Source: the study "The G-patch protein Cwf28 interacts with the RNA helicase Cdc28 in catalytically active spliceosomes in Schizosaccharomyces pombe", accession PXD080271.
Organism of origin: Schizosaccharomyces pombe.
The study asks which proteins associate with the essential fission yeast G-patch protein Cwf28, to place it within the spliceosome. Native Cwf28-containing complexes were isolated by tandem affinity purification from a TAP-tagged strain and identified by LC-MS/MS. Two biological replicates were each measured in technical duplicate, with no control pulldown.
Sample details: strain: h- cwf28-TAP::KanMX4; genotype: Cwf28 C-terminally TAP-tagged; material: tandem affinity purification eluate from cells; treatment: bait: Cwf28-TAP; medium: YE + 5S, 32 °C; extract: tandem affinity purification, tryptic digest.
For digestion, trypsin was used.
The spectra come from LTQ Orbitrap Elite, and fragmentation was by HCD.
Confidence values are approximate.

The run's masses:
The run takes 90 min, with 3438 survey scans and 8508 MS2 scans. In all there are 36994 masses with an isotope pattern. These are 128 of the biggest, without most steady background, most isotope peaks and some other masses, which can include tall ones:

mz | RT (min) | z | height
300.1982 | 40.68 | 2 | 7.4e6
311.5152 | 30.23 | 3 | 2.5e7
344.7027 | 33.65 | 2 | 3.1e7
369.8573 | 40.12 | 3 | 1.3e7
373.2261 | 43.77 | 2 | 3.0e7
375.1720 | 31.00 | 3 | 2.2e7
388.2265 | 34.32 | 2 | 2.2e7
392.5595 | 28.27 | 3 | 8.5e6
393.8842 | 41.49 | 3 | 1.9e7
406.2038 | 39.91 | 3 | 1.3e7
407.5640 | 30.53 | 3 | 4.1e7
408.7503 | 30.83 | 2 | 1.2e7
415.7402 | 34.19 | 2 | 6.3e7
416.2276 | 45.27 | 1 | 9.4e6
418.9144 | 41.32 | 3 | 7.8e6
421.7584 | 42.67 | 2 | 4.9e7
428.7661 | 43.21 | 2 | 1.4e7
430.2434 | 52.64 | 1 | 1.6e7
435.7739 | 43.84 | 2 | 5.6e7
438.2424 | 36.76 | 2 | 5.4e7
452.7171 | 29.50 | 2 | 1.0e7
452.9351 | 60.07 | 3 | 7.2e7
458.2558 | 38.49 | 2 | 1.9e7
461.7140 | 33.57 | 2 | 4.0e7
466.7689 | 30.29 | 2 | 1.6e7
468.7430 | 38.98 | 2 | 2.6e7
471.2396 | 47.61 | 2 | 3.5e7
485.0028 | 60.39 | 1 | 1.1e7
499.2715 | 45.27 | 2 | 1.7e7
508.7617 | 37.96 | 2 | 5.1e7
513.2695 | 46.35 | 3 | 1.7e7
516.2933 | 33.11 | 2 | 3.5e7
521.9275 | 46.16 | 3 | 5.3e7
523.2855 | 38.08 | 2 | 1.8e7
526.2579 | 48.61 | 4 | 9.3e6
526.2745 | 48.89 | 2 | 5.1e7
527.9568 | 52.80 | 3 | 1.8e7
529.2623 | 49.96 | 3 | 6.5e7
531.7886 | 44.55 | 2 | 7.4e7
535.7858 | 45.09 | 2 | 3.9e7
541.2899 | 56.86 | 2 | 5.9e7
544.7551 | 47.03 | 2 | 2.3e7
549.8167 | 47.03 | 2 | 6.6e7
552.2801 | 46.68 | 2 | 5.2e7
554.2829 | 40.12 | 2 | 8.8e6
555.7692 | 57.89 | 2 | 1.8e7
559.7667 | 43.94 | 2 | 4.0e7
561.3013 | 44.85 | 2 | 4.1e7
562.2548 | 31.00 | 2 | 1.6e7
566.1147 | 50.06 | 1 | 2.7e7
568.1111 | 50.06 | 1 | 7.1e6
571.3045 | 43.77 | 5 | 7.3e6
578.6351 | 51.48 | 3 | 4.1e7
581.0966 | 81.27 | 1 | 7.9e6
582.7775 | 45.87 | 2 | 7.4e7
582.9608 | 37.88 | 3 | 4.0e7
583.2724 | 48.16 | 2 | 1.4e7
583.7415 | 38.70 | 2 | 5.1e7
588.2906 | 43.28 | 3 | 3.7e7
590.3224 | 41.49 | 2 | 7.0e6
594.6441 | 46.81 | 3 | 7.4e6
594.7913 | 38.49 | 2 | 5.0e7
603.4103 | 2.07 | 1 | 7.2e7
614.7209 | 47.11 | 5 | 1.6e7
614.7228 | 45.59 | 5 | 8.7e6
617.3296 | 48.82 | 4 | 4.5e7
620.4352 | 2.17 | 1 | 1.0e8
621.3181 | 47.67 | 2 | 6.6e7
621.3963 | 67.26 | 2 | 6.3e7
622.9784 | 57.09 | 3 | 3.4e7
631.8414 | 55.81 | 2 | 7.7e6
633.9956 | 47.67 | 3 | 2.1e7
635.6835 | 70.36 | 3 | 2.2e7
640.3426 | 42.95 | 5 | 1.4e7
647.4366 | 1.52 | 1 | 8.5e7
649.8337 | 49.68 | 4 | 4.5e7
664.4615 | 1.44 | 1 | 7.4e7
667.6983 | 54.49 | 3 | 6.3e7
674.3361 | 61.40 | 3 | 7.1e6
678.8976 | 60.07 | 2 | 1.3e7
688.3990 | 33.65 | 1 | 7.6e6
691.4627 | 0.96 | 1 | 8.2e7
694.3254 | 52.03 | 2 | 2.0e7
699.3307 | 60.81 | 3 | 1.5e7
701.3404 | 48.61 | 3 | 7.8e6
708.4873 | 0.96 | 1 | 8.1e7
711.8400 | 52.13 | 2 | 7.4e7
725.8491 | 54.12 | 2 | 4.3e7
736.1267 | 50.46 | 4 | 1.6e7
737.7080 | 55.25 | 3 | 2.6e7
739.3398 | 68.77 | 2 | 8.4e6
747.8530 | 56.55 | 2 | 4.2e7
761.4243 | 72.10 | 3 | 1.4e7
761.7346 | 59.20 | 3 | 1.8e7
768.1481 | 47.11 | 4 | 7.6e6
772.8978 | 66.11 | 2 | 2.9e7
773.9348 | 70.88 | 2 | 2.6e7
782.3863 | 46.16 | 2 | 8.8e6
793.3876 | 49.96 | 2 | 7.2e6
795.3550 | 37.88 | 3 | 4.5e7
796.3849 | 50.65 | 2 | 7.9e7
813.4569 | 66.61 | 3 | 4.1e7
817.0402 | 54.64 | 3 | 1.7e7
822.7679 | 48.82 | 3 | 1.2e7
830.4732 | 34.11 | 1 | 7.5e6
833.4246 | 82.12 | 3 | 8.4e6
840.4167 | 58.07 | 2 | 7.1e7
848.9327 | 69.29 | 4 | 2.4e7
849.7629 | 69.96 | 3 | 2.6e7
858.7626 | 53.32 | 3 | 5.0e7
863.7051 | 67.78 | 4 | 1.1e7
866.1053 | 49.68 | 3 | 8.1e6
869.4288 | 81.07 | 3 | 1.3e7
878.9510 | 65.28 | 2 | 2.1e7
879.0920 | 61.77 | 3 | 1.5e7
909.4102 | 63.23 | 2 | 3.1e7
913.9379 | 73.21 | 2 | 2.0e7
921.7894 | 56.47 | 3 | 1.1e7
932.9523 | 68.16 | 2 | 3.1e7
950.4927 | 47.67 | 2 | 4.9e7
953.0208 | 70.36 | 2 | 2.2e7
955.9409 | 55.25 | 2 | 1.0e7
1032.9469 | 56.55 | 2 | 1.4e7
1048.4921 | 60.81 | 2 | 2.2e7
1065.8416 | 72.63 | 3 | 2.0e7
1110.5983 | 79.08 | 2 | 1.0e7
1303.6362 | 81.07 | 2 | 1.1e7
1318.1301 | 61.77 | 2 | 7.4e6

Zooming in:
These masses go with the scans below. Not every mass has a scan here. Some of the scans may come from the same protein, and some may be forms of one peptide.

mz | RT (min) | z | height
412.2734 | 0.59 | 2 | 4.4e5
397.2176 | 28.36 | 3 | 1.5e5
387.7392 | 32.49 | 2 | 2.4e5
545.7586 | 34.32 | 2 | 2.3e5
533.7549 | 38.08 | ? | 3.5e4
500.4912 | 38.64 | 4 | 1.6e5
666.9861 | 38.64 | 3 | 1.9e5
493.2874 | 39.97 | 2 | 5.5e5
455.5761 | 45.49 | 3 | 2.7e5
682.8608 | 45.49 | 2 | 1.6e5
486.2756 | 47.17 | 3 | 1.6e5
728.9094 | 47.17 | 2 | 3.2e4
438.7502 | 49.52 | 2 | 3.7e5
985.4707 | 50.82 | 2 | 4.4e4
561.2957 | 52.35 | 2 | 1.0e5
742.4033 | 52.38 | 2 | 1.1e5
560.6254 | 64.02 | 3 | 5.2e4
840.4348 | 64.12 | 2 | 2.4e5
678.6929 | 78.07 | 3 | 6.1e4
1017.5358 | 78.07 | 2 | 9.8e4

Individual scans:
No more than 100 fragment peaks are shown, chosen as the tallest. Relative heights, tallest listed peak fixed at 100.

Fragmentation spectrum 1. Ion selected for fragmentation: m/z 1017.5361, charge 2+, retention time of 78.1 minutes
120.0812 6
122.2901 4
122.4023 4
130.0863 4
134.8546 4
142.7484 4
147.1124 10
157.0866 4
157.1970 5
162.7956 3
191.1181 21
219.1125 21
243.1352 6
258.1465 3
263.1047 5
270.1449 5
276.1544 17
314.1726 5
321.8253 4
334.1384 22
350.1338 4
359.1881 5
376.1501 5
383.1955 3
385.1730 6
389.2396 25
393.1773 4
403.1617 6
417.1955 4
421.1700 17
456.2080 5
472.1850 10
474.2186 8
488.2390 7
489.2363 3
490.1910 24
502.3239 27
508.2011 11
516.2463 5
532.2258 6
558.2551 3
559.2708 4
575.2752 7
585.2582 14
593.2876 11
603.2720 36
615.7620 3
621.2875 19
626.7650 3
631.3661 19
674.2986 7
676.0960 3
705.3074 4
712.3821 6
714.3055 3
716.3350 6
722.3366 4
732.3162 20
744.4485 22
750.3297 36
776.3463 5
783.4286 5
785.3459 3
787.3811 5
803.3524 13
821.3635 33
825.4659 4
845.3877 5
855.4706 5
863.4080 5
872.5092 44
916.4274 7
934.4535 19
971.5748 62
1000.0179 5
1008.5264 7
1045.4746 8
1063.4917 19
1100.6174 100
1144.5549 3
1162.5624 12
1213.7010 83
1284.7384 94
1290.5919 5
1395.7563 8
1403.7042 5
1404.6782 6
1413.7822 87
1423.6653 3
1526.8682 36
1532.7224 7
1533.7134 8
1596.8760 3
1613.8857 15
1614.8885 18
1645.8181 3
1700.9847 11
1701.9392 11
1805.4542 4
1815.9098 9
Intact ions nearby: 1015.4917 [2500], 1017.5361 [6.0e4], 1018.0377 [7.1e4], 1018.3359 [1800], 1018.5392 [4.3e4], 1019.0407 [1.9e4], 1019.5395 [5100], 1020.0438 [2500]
Explained peaks:
y1	147.1124
y2	276.1544
y3	389.2396
y4	502.3239
y5	631.3661
y6	744.4485
y7	872.5092
y8	971.5748
y9	1100.6174
y10	1213.7010
y11	1284.7384
y12	1413.7822
y13	1526.8682
y14	1613.8857
b2	219.1125
b3	334.1384
b4	421.1700
b5	508.2011
b6	621.2875
b7	750.3297
b8	821.3635
b9	934.4535
b10	1063.4917
b11	1162.5624
b13	1403.7042
b15	1645.8181
y1-NH3	130.0863
y2-H2O	258.1465
y7-NH3	855.4706
y12-H2O	1395.7563
y14-NH3	1596.8760
b4-H2O	403.1617
b5-H2O	490.1910
b6-H2O	603.2720
b7-H2O	732.3162
b8-H2O	803.3524
b10-H2O	1045.4746
b11-H2O	1144.5549
a2	191.1181
a4	393.1773
a6	593.2876
a7	722.3366
precursor-H2O(2+)	1008.5264
int(LE)	243.1352
int(LEA)	314.1726
int(FDS)	350.1338
int(SSLE)	417.1955
imm(F)	120.0812
y14+i	1614.8885
Assignment: AFDSSLEALEVQLELLEK [99%]

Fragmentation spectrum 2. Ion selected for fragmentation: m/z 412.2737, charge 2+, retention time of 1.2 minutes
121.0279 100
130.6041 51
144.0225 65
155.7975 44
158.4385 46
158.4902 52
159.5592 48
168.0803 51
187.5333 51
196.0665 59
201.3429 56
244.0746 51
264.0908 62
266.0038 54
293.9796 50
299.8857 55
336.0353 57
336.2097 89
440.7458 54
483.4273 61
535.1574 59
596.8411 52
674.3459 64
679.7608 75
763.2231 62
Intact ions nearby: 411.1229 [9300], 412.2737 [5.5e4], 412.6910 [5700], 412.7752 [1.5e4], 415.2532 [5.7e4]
Explained peaks: -
Assignment: no peptide assigned

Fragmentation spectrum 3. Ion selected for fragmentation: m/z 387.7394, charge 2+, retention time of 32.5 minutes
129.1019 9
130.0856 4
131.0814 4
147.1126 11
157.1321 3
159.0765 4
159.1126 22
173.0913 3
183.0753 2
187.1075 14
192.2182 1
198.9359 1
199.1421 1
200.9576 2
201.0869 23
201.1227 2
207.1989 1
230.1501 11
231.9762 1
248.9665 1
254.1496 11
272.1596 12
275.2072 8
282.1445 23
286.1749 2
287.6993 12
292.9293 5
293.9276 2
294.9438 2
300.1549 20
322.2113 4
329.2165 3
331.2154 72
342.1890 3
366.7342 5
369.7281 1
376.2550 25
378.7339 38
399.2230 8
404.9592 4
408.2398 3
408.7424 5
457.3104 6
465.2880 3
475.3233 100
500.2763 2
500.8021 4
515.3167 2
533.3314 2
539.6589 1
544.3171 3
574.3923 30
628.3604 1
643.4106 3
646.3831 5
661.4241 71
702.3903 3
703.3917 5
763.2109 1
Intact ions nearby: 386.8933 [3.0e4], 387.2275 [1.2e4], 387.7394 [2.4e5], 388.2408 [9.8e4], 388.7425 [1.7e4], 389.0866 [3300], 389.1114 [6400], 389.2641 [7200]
Explained peaks:
y1	147.1126
y2	275.2072
y3	376.2550
y4	475.3233
y5	574.3923
y5(2+)	287.6993
y6	661.4241
y6(2+)	331.2154
b2	201.0869
b3	300.1549
b4	399.2230
b5	500.2763
b6	628.3604
y1-H2O	129.1019
y1-NH3	130.0856
y4-H2O	457.3104
y6-H2O	643.4106
y6-H2O(2+)	322.2113
b2-H2O	183.0753
b3-H2O	282.1445
a2	173.0913
a3	272.1596
precursor-H2O(2+)	378.7339
int(SV-CO)	159.1126
int(SV)	187.1075
int(VV)	199.1421
int(VT)	201.1227
int(TK)	230.1501
int(SVV)	286.1749
int(VTK)	329.2165
Assignment: [Acetyl]-ASVVTKK [99%]

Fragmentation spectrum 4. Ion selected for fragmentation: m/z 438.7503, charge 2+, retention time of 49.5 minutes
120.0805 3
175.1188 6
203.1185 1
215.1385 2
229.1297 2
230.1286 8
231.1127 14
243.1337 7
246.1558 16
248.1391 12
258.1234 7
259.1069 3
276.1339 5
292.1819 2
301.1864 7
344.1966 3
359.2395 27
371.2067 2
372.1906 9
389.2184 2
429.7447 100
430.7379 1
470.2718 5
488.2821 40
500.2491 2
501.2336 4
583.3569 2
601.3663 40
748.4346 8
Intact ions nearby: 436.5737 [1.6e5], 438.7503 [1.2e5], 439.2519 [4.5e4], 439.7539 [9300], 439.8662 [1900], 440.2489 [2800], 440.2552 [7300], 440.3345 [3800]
Explained peaks:
y1	175.1188
y2	246.1558
y3	359.2395
y4	488.2821
y5	601.3663
y5(2+)	301.1864
y6	748.4346
b2	276.1339
b3	389.2184
y2-NH3	229.1297
y4-H2O	470.2718
y5-H2O	583.3569
y5-H2O(2+)	292.1819
b2-H2O	258.1234
b2-NH3	259.1069
b3-H2O	371.2067
b3-NH3	372.1906
b4-H2O	500.2491
b4-NH3	501.2336
a2	248.1391
precursor-H2O(2+)	429.7447
int(LE-CO)	215.1385
int(LE)	243.1337
imm(F)	120.0805
Assignment: QFLEIAR [99%]

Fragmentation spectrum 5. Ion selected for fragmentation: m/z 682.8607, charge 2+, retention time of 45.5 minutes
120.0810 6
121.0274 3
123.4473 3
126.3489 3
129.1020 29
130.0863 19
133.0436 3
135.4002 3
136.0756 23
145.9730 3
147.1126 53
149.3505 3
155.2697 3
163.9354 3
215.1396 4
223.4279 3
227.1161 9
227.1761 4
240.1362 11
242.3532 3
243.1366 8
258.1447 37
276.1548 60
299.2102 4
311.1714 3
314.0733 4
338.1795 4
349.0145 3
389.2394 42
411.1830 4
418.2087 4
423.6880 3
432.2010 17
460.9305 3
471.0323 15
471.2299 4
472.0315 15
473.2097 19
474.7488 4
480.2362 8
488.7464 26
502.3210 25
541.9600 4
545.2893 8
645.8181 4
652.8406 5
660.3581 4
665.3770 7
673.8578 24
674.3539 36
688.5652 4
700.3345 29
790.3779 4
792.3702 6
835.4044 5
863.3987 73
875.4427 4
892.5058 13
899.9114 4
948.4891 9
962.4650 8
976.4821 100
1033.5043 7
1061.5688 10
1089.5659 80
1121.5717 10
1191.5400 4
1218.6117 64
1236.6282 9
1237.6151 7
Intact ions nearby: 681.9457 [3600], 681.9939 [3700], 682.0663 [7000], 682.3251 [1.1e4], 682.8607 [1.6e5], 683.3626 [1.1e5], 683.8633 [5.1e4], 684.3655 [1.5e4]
Explained peaks:
y1	147.1126
y2	276.1548
y3	389.2394
y4	502.3210
y5	665.3770
y7	892.5058
y9	1121.5717
b4	473.2097
b6	700.3345
b7	863.3987
b7(2+)	432.2010
b8	976.4821
b8(2+)	488.7464
b9	1089.5659
b9(2+)	545.2893
b10	1218.6117
y1-H2O	129.1020
y1-NH3	130.0863
y2-H2O	258.1447
b2-NH3	227.1161
b7-NH3(2+)	423.6880
b8-NH3(2+)	480.2362
a7	835.4044
a8	948.4891
a9	1061.5688
precursor-H2O(2+)	673.8578
precursor-NH3(2+)	674.3539
int(LL)	227.1761
imm(Y)	136.0756
Assignment: SRNDNLYLLEK [99%]

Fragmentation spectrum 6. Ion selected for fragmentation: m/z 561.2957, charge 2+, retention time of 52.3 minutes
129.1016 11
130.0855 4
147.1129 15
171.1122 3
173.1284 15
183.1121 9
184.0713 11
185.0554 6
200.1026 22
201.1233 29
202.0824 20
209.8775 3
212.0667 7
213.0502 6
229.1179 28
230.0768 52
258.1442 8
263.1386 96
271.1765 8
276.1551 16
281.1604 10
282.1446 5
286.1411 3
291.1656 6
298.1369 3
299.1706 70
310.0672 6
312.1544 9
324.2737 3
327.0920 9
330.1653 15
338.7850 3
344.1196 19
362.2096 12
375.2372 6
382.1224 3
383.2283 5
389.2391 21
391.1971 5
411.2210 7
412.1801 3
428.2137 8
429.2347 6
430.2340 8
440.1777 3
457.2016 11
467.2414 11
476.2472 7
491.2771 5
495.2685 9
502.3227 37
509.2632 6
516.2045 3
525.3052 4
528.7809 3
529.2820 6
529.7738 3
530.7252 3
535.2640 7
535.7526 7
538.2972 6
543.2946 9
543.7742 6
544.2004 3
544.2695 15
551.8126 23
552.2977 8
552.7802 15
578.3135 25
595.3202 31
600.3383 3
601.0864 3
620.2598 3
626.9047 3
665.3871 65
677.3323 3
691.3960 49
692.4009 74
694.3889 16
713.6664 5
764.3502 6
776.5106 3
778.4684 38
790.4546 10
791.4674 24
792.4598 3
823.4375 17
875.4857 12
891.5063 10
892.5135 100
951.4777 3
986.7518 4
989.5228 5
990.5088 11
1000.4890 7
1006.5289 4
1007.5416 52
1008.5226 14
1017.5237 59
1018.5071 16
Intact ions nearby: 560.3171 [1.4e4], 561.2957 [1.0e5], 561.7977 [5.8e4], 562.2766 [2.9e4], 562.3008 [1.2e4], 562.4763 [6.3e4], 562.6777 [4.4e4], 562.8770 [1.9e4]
Against scan 5, this peptide measures about 243.13 Da lighter. Shared peaks include that scan's y1, y2, y3, y4, y5 and y7. Shifted by that mass: that scan's b4 to 230.0768 (b2 here), b6 to 457.2016 (b4 here).
Explained peaks:
y1	147.1129
y2	276.1551
y3	389.2391
y4	502.3227
y5	665.3871
y6	778.4684
y7	892.5135
y8	1007.5416
b2	230.0768
b3	344.1196
b4	457.2016
y1-H2O	129.1016
y1-NH3	130.0855
y2-H2O	258.1442
y7-NH3	875.4857
y8-H2O	989.5228
y8-NH3	990.5088
y8-H2O(2+)	495.2685
b2-H2O	212.0667
b2-NH3	213.0502
b3-NH3	327.0920
b4-NH3	440.1777
a2	202.0824
precursor-NH3(2+)	552.7802
int(NLY)	391.1971
Assignment: NDNLYLLEK [99%]

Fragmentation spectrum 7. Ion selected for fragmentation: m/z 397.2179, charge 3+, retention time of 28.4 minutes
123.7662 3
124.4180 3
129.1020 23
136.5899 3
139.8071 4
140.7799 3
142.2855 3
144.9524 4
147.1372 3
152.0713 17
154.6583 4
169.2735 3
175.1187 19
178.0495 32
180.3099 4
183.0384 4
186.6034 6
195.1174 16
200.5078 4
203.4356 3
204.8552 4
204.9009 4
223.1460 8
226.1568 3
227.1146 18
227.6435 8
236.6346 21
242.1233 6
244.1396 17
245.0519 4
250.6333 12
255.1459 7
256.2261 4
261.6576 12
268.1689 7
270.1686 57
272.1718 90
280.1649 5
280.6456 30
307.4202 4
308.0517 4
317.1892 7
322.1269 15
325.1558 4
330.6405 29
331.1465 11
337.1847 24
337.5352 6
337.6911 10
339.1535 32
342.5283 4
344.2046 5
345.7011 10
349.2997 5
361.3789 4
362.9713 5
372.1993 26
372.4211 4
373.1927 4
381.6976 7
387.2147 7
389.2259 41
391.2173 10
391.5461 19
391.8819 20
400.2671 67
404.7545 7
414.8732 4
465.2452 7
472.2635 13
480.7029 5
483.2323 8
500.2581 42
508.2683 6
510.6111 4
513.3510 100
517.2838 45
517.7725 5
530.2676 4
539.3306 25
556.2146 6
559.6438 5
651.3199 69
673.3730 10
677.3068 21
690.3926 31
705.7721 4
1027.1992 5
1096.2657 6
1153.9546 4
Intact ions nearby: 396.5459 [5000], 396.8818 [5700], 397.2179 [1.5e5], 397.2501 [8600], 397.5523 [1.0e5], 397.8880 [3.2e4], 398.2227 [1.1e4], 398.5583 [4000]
Explained peaks: -
Assignment: not identified

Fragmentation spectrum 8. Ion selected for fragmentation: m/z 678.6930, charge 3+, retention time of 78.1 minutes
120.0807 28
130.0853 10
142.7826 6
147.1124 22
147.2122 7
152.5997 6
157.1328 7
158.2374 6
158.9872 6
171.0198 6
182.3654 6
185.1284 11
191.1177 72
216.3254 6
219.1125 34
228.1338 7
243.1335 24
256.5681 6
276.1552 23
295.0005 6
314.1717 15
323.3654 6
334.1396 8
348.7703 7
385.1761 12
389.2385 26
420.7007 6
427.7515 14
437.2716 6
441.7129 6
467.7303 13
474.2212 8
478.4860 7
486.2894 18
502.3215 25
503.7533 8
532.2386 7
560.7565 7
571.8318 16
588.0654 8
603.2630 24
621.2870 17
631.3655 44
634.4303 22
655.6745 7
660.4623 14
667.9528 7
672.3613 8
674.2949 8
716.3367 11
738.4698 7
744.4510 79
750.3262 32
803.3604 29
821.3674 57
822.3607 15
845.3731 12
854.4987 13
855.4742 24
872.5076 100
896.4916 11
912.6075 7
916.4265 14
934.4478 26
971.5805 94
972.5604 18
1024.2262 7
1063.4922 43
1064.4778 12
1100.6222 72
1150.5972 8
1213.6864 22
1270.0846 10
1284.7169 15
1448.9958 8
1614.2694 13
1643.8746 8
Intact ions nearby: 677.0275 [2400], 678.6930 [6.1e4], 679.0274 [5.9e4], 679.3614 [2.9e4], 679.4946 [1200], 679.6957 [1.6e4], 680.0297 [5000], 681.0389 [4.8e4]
Same neutral mass as scan 1, in a different charge state and at about the same time. Recurring here: that scan's y2, y3, y4, y5, y6, y7, y8 and y9.
Explained peaks:
y1	147.1124
y2	276.1552
y3	389.2385
y4	502.3215
y5	631.3655
y6	744.4510
y7	872.5076
y8	971.5805
y8(2+)	486.2894
y9	1100.6222
b2	219.1125
b3	334.1396
b6	621.2870
b7	750.3262
b8	821.3674
b9	934.4478
b10	1063.4922
y1-NH3	130.0853
y7-H2O	854.4987
y7-NH3	855.4742
y7-H2O(2+)	427.7515
b8-H2O	803.3604
a2	191.1177
int(AL-CO)	157.1328
int(AL)	185.1284
int(VQ)	228.1338
int(LE)	243.1335
int(LEA)	314.1717
imm(F)	120.0807
Assignment: AFDSSLEALEVQLELLEK [99%]

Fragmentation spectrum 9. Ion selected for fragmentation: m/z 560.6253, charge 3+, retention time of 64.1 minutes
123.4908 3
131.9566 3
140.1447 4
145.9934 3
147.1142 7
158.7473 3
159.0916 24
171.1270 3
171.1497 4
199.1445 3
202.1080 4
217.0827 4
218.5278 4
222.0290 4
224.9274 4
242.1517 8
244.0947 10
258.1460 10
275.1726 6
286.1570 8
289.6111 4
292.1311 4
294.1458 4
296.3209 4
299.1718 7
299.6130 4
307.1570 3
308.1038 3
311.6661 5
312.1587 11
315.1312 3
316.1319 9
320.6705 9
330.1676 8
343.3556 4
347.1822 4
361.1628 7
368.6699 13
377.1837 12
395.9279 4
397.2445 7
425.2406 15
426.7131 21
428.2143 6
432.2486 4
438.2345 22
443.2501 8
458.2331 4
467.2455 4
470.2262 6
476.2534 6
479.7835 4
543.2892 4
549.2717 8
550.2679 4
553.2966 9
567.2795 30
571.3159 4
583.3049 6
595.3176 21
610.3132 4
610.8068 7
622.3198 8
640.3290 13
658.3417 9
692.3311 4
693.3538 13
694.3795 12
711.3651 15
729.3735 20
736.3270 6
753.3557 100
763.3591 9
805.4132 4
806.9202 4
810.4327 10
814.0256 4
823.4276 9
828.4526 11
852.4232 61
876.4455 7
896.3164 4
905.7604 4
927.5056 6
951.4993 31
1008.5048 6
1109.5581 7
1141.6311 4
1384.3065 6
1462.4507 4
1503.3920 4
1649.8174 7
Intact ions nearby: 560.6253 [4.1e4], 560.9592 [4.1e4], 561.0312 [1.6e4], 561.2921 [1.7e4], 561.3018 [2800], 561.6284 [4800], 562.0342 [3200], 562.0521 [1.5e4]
Explained peaks:
y1	147.1142
y2	275.1726
y3	438.2345
y4	567.2795
y5	753.3557
y5(2+)	377.1837
y6	852.4232
y6(2+)	426.7131
y7	951.4993
y7(2+)	476.2534
y9	1109.5581
b2	217.0827
b3	330.1676
b4	443.2501
b5	571.3159
b6	658.3417
b7	729.3735
b8	828.4526
b9	927.5056
y2-NH3	258.1460
y4-H2O	549.2717
y5-NH3	736.3270
y5-NH3(2+)	368.6699
y7-H2O(2+)	467.2455
y10-H2O(2+)	610.3132
y10-NH3(2+)	610.8068
b3-H2O	312.1587
b4-H2O	425.2406
b5-H2O	553.2966
b6-H2O	640.3290
b7-H2O	711.3651
b8-H2O	810.4327
int(VV-CO)	171.1497
int(VV)	199.1445
int(LQ)	242.1517
int(VW)	286.1570
int(YQ)	292.1311
int(WE)	316.1319
imm(W)	159.0916
Assignment: ESLLQSAVVWEYQK [99%]

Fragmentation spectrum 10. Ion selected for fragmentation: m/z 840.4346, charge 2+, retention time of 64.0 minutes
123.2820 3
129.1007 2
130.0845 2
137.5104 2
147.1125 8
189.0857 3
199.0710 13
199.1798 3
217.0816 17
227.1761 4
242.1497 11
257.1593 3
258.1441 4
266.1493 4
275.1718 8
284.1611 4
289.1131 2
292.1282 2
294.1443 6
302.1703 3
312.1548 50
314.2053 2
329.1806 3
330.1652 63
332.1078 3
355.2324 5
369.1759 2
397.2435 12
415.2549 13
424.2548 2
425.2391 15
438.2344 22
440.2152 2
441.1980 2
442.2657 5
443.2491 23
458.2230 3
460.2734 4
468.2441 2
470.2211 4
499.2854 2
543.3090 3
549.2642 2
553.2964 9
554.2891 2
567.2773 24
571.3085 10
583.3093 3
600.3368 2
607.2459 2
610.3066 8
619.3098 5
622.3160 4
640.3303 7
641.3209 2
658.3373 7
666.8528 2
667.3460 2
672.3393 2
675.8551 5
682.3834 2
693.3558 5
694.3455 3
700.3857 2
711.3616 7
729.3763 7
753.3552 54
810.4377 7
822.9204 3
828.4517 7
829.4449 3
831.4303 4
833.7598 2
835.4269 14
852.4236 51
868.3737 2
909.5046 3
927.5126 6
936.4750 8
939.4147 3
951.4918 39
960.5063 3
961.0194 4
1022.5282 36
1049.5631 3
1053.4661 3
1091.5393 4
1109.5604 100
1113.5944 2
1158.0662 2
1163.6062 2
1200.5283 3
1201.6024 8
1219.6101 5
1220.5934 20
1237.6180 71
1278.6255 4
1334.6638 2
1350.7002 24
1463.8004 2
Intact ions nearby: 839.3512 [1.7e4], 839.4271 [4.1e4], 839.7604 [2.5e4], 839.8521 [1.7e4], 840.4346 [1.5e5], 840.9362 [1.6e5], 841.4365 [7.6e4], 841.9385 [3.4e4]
Same neutral mass as scan 9, at another charge and at about the same time. The peaks in common include that scan's y1, y2, y3, y4, y5, y6, y7 and y9.
Explained peaks:
y1	147.1125
y2	275.1718
y3	438.2344
y4	567.2773
y5	753.3552
y6	852.4236
y7	951.4918
y8	1022.5282
y9	1109.5604
y10	1237.6180
y10(2+)	619.3098
y11	1350.7002
y11(2+)	675.8551
b2	217.0816
b3	330.1652
b4	443.2491
b5	571.3085
b6	658.3373
b7	729.3763
b8	828.4517
b9	927.5126
b10	1113.5944
y1-H2O	129.1007
y1-NH3	130.0845
y2-H2O	257.1593
y2-NH3	258.1441
y4-H2O	549.2642
y10-H2O	1219.6101
y10-NH3	1220.5934
y10-H2O(2+)	610.3066
y11-H2O(2+)	666.8528
y11-NH3(2+)	667.3460
b2-H2O	199.0710
b3-H2O	312.1548
b4-H2O	425.2391
b5-H2O	553.2964
b6-H2O	640.3303
b7-H2O	711.3616
b8-H2O	810.4377
b9-H2O	909.5046
a2	189.0857
a3	302.1703
a4	415.2549
a5	543.3090
precursor-H2O(2+)	831.4303
int(LL-CO)	199.1798
int(LL)	227.1761
int(LQ)	242.1497
int(YQ)	292.1282
int(SLL)	314.2053
int(LQS)	329.1806
int(LLQ)	355.2324
int(SLLQ)	442.2657
int(WEYQ)	607.2459
Assignment: ESLLQSAVVWEYQK [99%]

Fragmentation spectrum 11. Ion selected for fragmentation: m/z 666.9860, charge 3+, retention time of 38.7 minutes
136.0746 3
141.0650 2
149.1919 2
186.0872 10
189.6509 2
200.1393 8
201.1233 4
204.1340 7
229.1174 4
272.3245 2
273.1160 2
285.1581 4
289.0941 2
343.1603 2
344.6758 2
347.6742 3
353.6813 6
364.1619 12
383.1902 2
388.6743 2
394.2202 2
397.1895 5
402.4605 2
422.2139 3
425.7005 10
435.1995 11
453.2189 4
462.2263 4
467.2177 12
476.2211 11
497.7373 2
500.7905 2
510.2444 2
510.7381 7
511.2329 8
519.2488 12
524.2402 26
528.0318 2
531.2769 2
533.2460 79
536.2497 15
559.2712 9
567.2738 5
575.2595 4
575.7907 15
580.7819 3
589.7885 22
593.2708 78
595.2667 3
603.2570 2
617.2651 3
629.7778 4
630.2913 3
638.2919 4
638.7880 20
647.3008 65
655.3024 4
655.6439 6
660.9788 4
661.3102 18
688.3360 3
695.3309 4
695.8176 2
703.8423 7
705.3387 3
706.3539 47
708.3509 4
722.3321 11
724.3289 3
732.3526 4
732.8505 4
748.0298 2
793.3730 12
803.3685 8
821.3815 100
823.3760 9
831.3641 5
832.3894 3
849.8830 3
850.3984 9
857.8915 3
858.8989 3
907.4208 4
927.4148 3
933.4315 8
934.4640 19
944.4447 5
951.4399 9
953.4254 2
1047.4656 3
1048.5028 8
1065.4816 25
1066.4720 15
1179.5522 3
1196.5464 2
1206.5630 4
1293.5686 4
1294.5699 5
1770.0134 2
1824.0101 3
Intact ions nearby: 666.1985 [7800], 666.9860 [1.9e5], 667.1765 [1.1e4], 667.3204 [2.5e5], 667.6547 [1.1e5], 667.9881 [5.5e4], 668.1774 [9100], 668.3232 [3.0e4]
Explained peaks:
y2	204.1340
y3	364.1619
y4	435.1995
y5	536.2497
y6	593.2708
y7	706.3539
y7(2+)	353.6813
y8	821.3815
y9	934.4640
y10	1048.5028
y12	1206.5630
y16(2+)	857.8915
b2	186.0872
b3	285.1581
b4	422.2139
b5	559.2712
b6	722.3321
b7	793.3730
b7(2+)	397.1895
b8	850.3984
b8(2+)	425.7005
b9	951.4399
b9(2+)	476.2211
b10	1065.4816
b10(2+)	533.2460
b11(2+)	589.7885
b12(2+)	647.3008
b13(2+)	703.8423
b14(2+)	732.3526
y6-H2O	575.2595
y7-H2O	688.3360
y7-H2O(2+)	344.6758
y8-H2O	803.3685
b7-NH3(2+)	388.6743
b8-H2O	832.3894
b9-H2O	933.4315
b9-H2O(2+)	467.2177
b10-H2O	1047.4656
b10-H2O(2+)	524.2402
b11-H2O(2+)	580.7819
b12-H2O(2+)	638.2919
b12-NH3(2+)	638.7880
b13-NH3(2+)	695.3309
a4	394.2202
a5	531.2769
precursor-H2O(3+)	660.9788
precursor-NH3(3+)	661.3102
int(ID-CO)	201.1233
int(ID)	229.1174
int(AC[Carbamidomethyl]G)	289.0941
int(NID)	343.1603
imm(Y)	136.0746
b14(2+)+i	732.8505
Assignment: ANVHHYAGTNIDLGTAC[Carbamidomethyl]GK [99%]

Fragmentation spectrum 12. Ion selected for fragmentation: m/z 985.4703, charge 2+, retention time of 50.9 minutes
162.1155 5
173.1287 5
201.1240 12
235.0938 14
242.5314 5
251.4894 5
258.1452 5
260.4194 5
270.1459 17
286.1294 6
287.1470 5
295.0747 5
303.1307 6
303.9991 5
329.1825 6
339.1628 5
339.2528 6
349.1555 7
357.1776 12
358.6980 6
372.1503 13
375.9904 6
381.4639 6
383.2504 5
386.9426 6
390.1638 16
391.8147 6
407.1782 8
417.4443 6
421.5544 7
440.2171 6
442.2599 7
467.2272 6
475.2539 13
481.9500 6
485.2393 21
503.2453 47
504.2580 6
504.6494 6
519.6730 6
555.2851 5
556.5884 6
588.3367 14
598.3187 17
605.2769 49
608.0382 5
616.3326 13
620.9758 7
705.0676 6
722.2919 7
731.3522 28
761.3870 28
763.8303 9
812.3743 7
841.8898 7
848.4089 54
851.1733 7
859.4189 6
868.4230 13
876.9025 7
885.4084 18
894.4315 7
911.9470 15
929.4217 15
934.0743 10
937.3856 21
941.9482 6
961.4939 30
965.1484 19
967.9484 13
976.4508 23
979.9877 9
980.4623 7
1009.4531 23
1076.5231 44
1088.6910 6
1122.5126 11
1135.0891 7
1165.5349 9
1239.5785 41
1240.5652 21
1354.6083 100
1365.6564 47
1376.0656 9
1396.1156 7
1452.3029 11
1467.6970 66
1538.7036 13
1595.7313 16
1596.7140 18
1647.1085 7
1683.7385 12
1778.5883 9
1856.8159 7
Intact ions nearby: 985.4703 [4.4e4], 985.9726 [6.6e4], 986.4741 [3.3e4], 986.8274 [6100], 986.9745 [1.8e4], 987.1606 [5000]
Explained peaks: -
Assignment: unidentified

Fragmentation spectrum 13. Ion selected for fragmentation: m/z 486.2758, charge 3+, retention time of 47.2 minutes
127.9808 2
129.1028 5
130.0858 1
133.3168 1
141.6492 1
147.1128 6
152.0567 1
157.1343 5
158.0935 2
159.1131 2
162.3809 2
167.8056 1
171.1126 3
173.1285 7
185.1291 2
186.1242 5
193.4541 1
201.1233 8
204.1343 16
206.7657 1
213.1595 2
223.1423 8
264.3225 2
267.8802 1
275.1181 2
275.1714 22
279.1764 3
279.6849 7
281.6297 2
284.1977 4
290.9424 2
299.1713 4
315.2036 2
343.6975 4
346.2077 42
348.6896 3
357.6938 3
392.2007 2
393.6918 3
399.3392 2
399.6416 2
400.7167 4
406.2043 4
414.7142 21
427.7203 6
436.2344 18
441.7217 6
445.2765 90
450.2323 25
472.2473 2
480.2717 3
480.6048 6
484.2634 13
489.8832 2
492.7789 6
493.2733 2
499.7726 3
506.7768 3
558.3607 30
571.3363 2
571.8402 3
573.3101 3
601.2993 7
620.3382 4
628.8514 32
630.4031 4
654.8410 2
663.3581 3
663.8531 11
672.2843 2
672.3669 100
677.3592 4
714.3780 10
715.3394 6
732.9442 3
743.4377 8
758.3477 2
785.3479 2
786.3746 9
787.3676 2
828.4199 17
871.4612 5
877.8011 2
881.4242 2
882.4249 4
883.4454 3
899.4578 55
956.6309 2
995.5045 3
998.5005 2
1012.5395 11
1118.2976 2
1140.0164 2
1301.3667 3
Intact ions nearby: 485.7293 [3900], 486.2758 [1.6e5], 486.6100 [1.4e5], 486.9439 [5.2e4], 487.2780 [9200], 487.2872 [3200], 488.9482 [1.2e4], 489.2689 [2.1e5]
Explained peaks:
y1	147.1128
y2	204.1343
y3	275.1714
y4	346.2077
y5	445.2765
y5(2+)	223.1423
y6	558.3607
y6(2+)	279.6849
y7(2+)	315.2036
y8	743.4377
y11(2+)	571.3363
y12(2+)	628.8514
y13(2+)	672.3669
b2	201.1233
b4	472.2473
b6	714.3780
b6(2+)	357.6938
b7	828.4199
b7(2+)	414.7142
b8	899.4578
b8(2+)	450.2323
b9	1012.5395
b9(2+)	506.7768
y1-H2O	129.1028
y1-NH3	130.0858
y2-H2O	186.1242
y12-NH3(2+)	620.3382
y13-H2O(2+)	663.3581
y13-NH3(2+)	663.8531
b6-H2O(2+)	348.6896
b7-NH3(2+)	406.2043
b8-NH3	882.4249
b8-NH3(2+)	441.7217
a2	173.1285
a8	871.4612
precursor-H2O(3+)	480.2717
precursor-NH3(3+)	480.6048
int(AI-CO)	157.1343
int(VA)	171.1126
int(AI)	185.1291
int(IV)	213.1595
int(AIV)	284.1977
int(NAI)	299.1713
y11(2+)+i	571.8402
Assignment: LSDRLENAIVAAGK [99%]

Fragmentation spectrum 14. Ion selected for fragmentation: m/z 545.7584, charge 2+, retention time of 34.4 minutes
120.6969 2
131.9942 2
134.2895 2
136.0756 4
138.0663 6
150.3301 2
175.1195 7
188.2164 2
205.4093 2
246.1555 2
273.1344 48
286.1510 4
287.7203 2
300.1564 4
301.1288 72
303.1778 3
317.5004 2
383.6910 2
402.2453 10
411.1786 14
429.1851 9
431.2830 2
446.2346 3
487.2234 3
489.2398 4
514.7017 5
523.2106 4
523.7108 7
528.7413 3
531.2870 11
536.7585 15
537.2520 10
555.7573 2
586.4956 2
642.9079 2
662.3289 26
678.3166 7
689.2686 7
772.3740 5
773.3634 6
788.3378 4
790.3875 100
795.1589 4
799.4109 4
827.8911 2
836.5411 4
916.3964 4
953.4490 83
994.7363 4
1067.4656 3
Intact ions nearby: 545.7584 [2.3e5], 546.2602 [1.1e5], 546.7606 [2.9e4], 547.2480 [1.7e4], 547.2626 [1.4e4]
Explained peaks:
y1	175.1195
y2	246.1555
y3	303.1778
y4	402.2453
y5	531.2870
y6	662.3289
y7	790.3875
y8	953.4490
b2	301.1288
b3	429.1851
b5	689.2686
b6	788.3378
b8	916.3964
y3-NH3	286.1510
y7-H2O	772.3740
y7-NH3	773.3634
b3-H2O	411.1786
a2	273.1344
imm(Y)	136.0756
Assignment: HYQMEVGAR [99%]

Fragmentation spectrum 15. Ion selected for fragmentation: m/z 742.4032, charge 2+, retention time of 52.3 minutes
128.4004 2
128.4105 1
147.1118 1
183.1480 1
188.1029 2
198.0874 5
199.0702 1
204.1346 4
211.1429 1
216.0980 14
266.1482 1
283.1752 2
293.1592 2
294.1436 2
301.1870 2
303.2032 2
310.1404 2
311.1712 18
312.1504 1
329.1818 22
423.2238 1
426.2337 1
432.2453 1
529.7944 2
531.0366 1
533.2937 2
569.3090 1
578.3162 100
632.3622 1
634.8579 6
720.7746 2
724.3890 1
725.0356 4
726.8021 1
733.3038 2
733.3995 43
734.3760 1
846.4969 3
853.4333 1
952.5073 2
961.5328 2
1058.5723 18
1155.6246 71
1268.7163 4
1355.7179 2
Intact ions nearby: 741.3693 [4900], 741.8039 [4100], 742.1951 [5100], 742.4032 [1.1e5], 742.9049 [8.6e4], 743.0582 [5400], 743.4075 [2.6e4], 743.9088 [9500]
Explained peaks:
y1	147.1118
y2	204.1346
y3	303.2032
y4	432.2453
y5	533.2937
y6	632.3622
y8	846.4969
y10	1058.5723
y10(2+)	529.7944
y11	1155.6246
y11(2+)	578.3162
y12	1268.7163
y12(2+)	634.8579
b2	216.0980
b3	329.1818
b4	426.2337
y11-H2O(2+)	569.3090
b2-H2O	198.0874
b2-NH3	199.0702
b3-H2O	311.1712
b7-NH3	734.3760
a2	188.1029
a3	301.1870
int(LP-CO)	183.1480
int(LP)	211.1429
int(PPD)	310.1404
int(LPPD)	423.2238
Assignment: QSLPPDLTVTEVGK [99%]

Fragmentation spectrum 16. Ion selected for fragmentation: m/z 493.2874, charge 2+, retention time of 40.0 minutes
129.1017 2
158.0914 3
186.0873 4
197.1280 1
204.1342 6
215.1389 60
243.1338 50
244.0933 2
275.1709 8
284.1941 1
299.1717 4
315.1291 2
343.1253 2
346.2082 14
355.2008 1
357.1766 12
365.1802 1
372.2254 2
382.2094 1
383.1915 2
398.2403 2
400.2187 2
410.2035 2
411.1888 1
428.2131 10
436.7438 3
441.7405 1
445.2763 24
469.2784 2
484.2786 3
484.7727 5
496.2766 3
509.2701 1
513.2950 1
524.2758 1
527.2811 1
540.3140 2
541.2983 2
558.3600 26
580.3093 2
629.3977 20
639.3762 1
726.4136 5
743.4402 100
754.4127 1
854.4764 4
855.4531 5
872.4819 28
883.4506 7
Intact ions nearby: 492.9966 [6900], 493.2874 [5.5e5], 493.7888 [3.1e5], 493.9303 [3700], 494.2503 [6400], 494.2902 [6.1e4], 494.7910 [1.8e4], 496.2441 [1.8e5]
Relative to scan 13, the neutral mass is about 471.25 Da lighter. The peaks in common include that scan's y2, y3, y4, y5, y6 and y8. Shifted by that mass, divided by the ion's charge: that scan's b6 to 243.1338 (b2 here), b7 to 357.1766 (b3 here), b8 to 428.2131 (b4 here), b9 to 541.2983 (b5 here), y13(2+) to 436.7438 (y9(2+) here).
Explained peaks:
y2	204.1342
y3	275.1709
y4	346.2082
y5	445.2763
y6	558.3600
y7	629.3977
y8	743.4402
y8(2+)	372.2254
y9	872.4819
y9(2+)	436.7438
b2	243.1338
b3	357.1766
b4	428.2131
b5	541.2983
y1-H2O	129.1017
y8-NH3	726.4136
y9-H2O	854.4764
y9-NH3	855.4531
b4-H2O	410.2035
b4-NH3	411.1888
b5-NH3	524.2758
a2	215.1389
a4	400.2187
precursor-H2O(2+)	484.2786
precursor-NH3(2+)	484.7727
int(NA-CO)	158.0914
int(NA)	186.0873
int(EN)	244.0933
int(AIV)	284.1941
int(NAI)	299.1717
int(ENA)	315.1291
int(NAIV)	398.2403
Assignment: LENAIVAAGK [99%]

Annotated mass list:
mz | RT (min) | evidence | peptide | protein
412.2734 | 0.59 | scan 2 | unknown | -
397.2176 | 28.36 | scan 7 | unknown | -
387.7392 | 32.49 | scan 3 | [Acetyl]-ASVVTKK | rpl3001
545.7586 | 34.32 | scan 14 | HYQMEVGAR | cwf7
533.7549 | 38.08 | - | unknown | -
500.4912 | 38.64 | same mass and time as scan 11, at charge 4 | ANVHHYAGTNIDLGTAC[Carbamidomethyl]GK | rpl3001
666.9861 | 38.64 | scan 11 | ANVHHYAGTNIDLGTAC[Carbamidomethyl]GK | rpl3001
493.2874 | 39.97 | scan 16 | LENAIVAAGK | cwf7
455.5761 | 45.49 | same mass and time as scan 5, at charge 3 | SRNDNLYLLEK | cwf7
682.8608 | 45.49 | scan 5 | SRNDNLYLLEK | cwf7
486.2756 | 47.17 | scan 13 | LSDRLENAIVAAGK | cwf7
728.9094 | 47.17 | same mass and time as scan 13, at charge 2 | LSDRLENAIVAAGK | cwf7
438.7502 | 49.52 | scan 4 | QFLEIAR | rpl3801
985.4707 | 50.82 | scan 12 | unknown | -
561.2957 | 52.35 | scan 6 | NDNLYLLEK | cwf7
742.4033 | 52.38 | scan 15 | QSLPPDLTVTEVGK | rpl3801
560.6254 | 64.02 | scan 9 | ESLLQSAVVWEYQK | cwf7
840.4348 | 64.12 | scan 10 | ESLLQSAVVWEYQK | cwf7
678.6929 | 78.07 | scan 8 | AFDSSLEALEVQLELLEK | cwf7
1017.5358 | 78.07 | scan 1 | AFDSSLEALEVQLELLEK | cwf7

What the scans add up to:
- Scans 1, 5, 6, 8, 9, 10, 13, 14 and 16: 7 peptides of Pre-mRNA-splicing factor cwf7 (cwf7, Q9USV3). These scans cover residues 55-68, 90-114, 119-136 and 154-162 of its 187 residues.
- Scans 3 and 11: 2 peptides of Large ribosomal subunit protein eL30A (rpl3001, P52808). These scans cover residues 2-8 and 71-89 of its 109 residues.
- Scans 4 and 15: 2 peptides of Large ribosomal subunit protein eL38A (rpl3801, Q9USR7). These scans cover residues 10-16 and 59-72 of its 74 residues.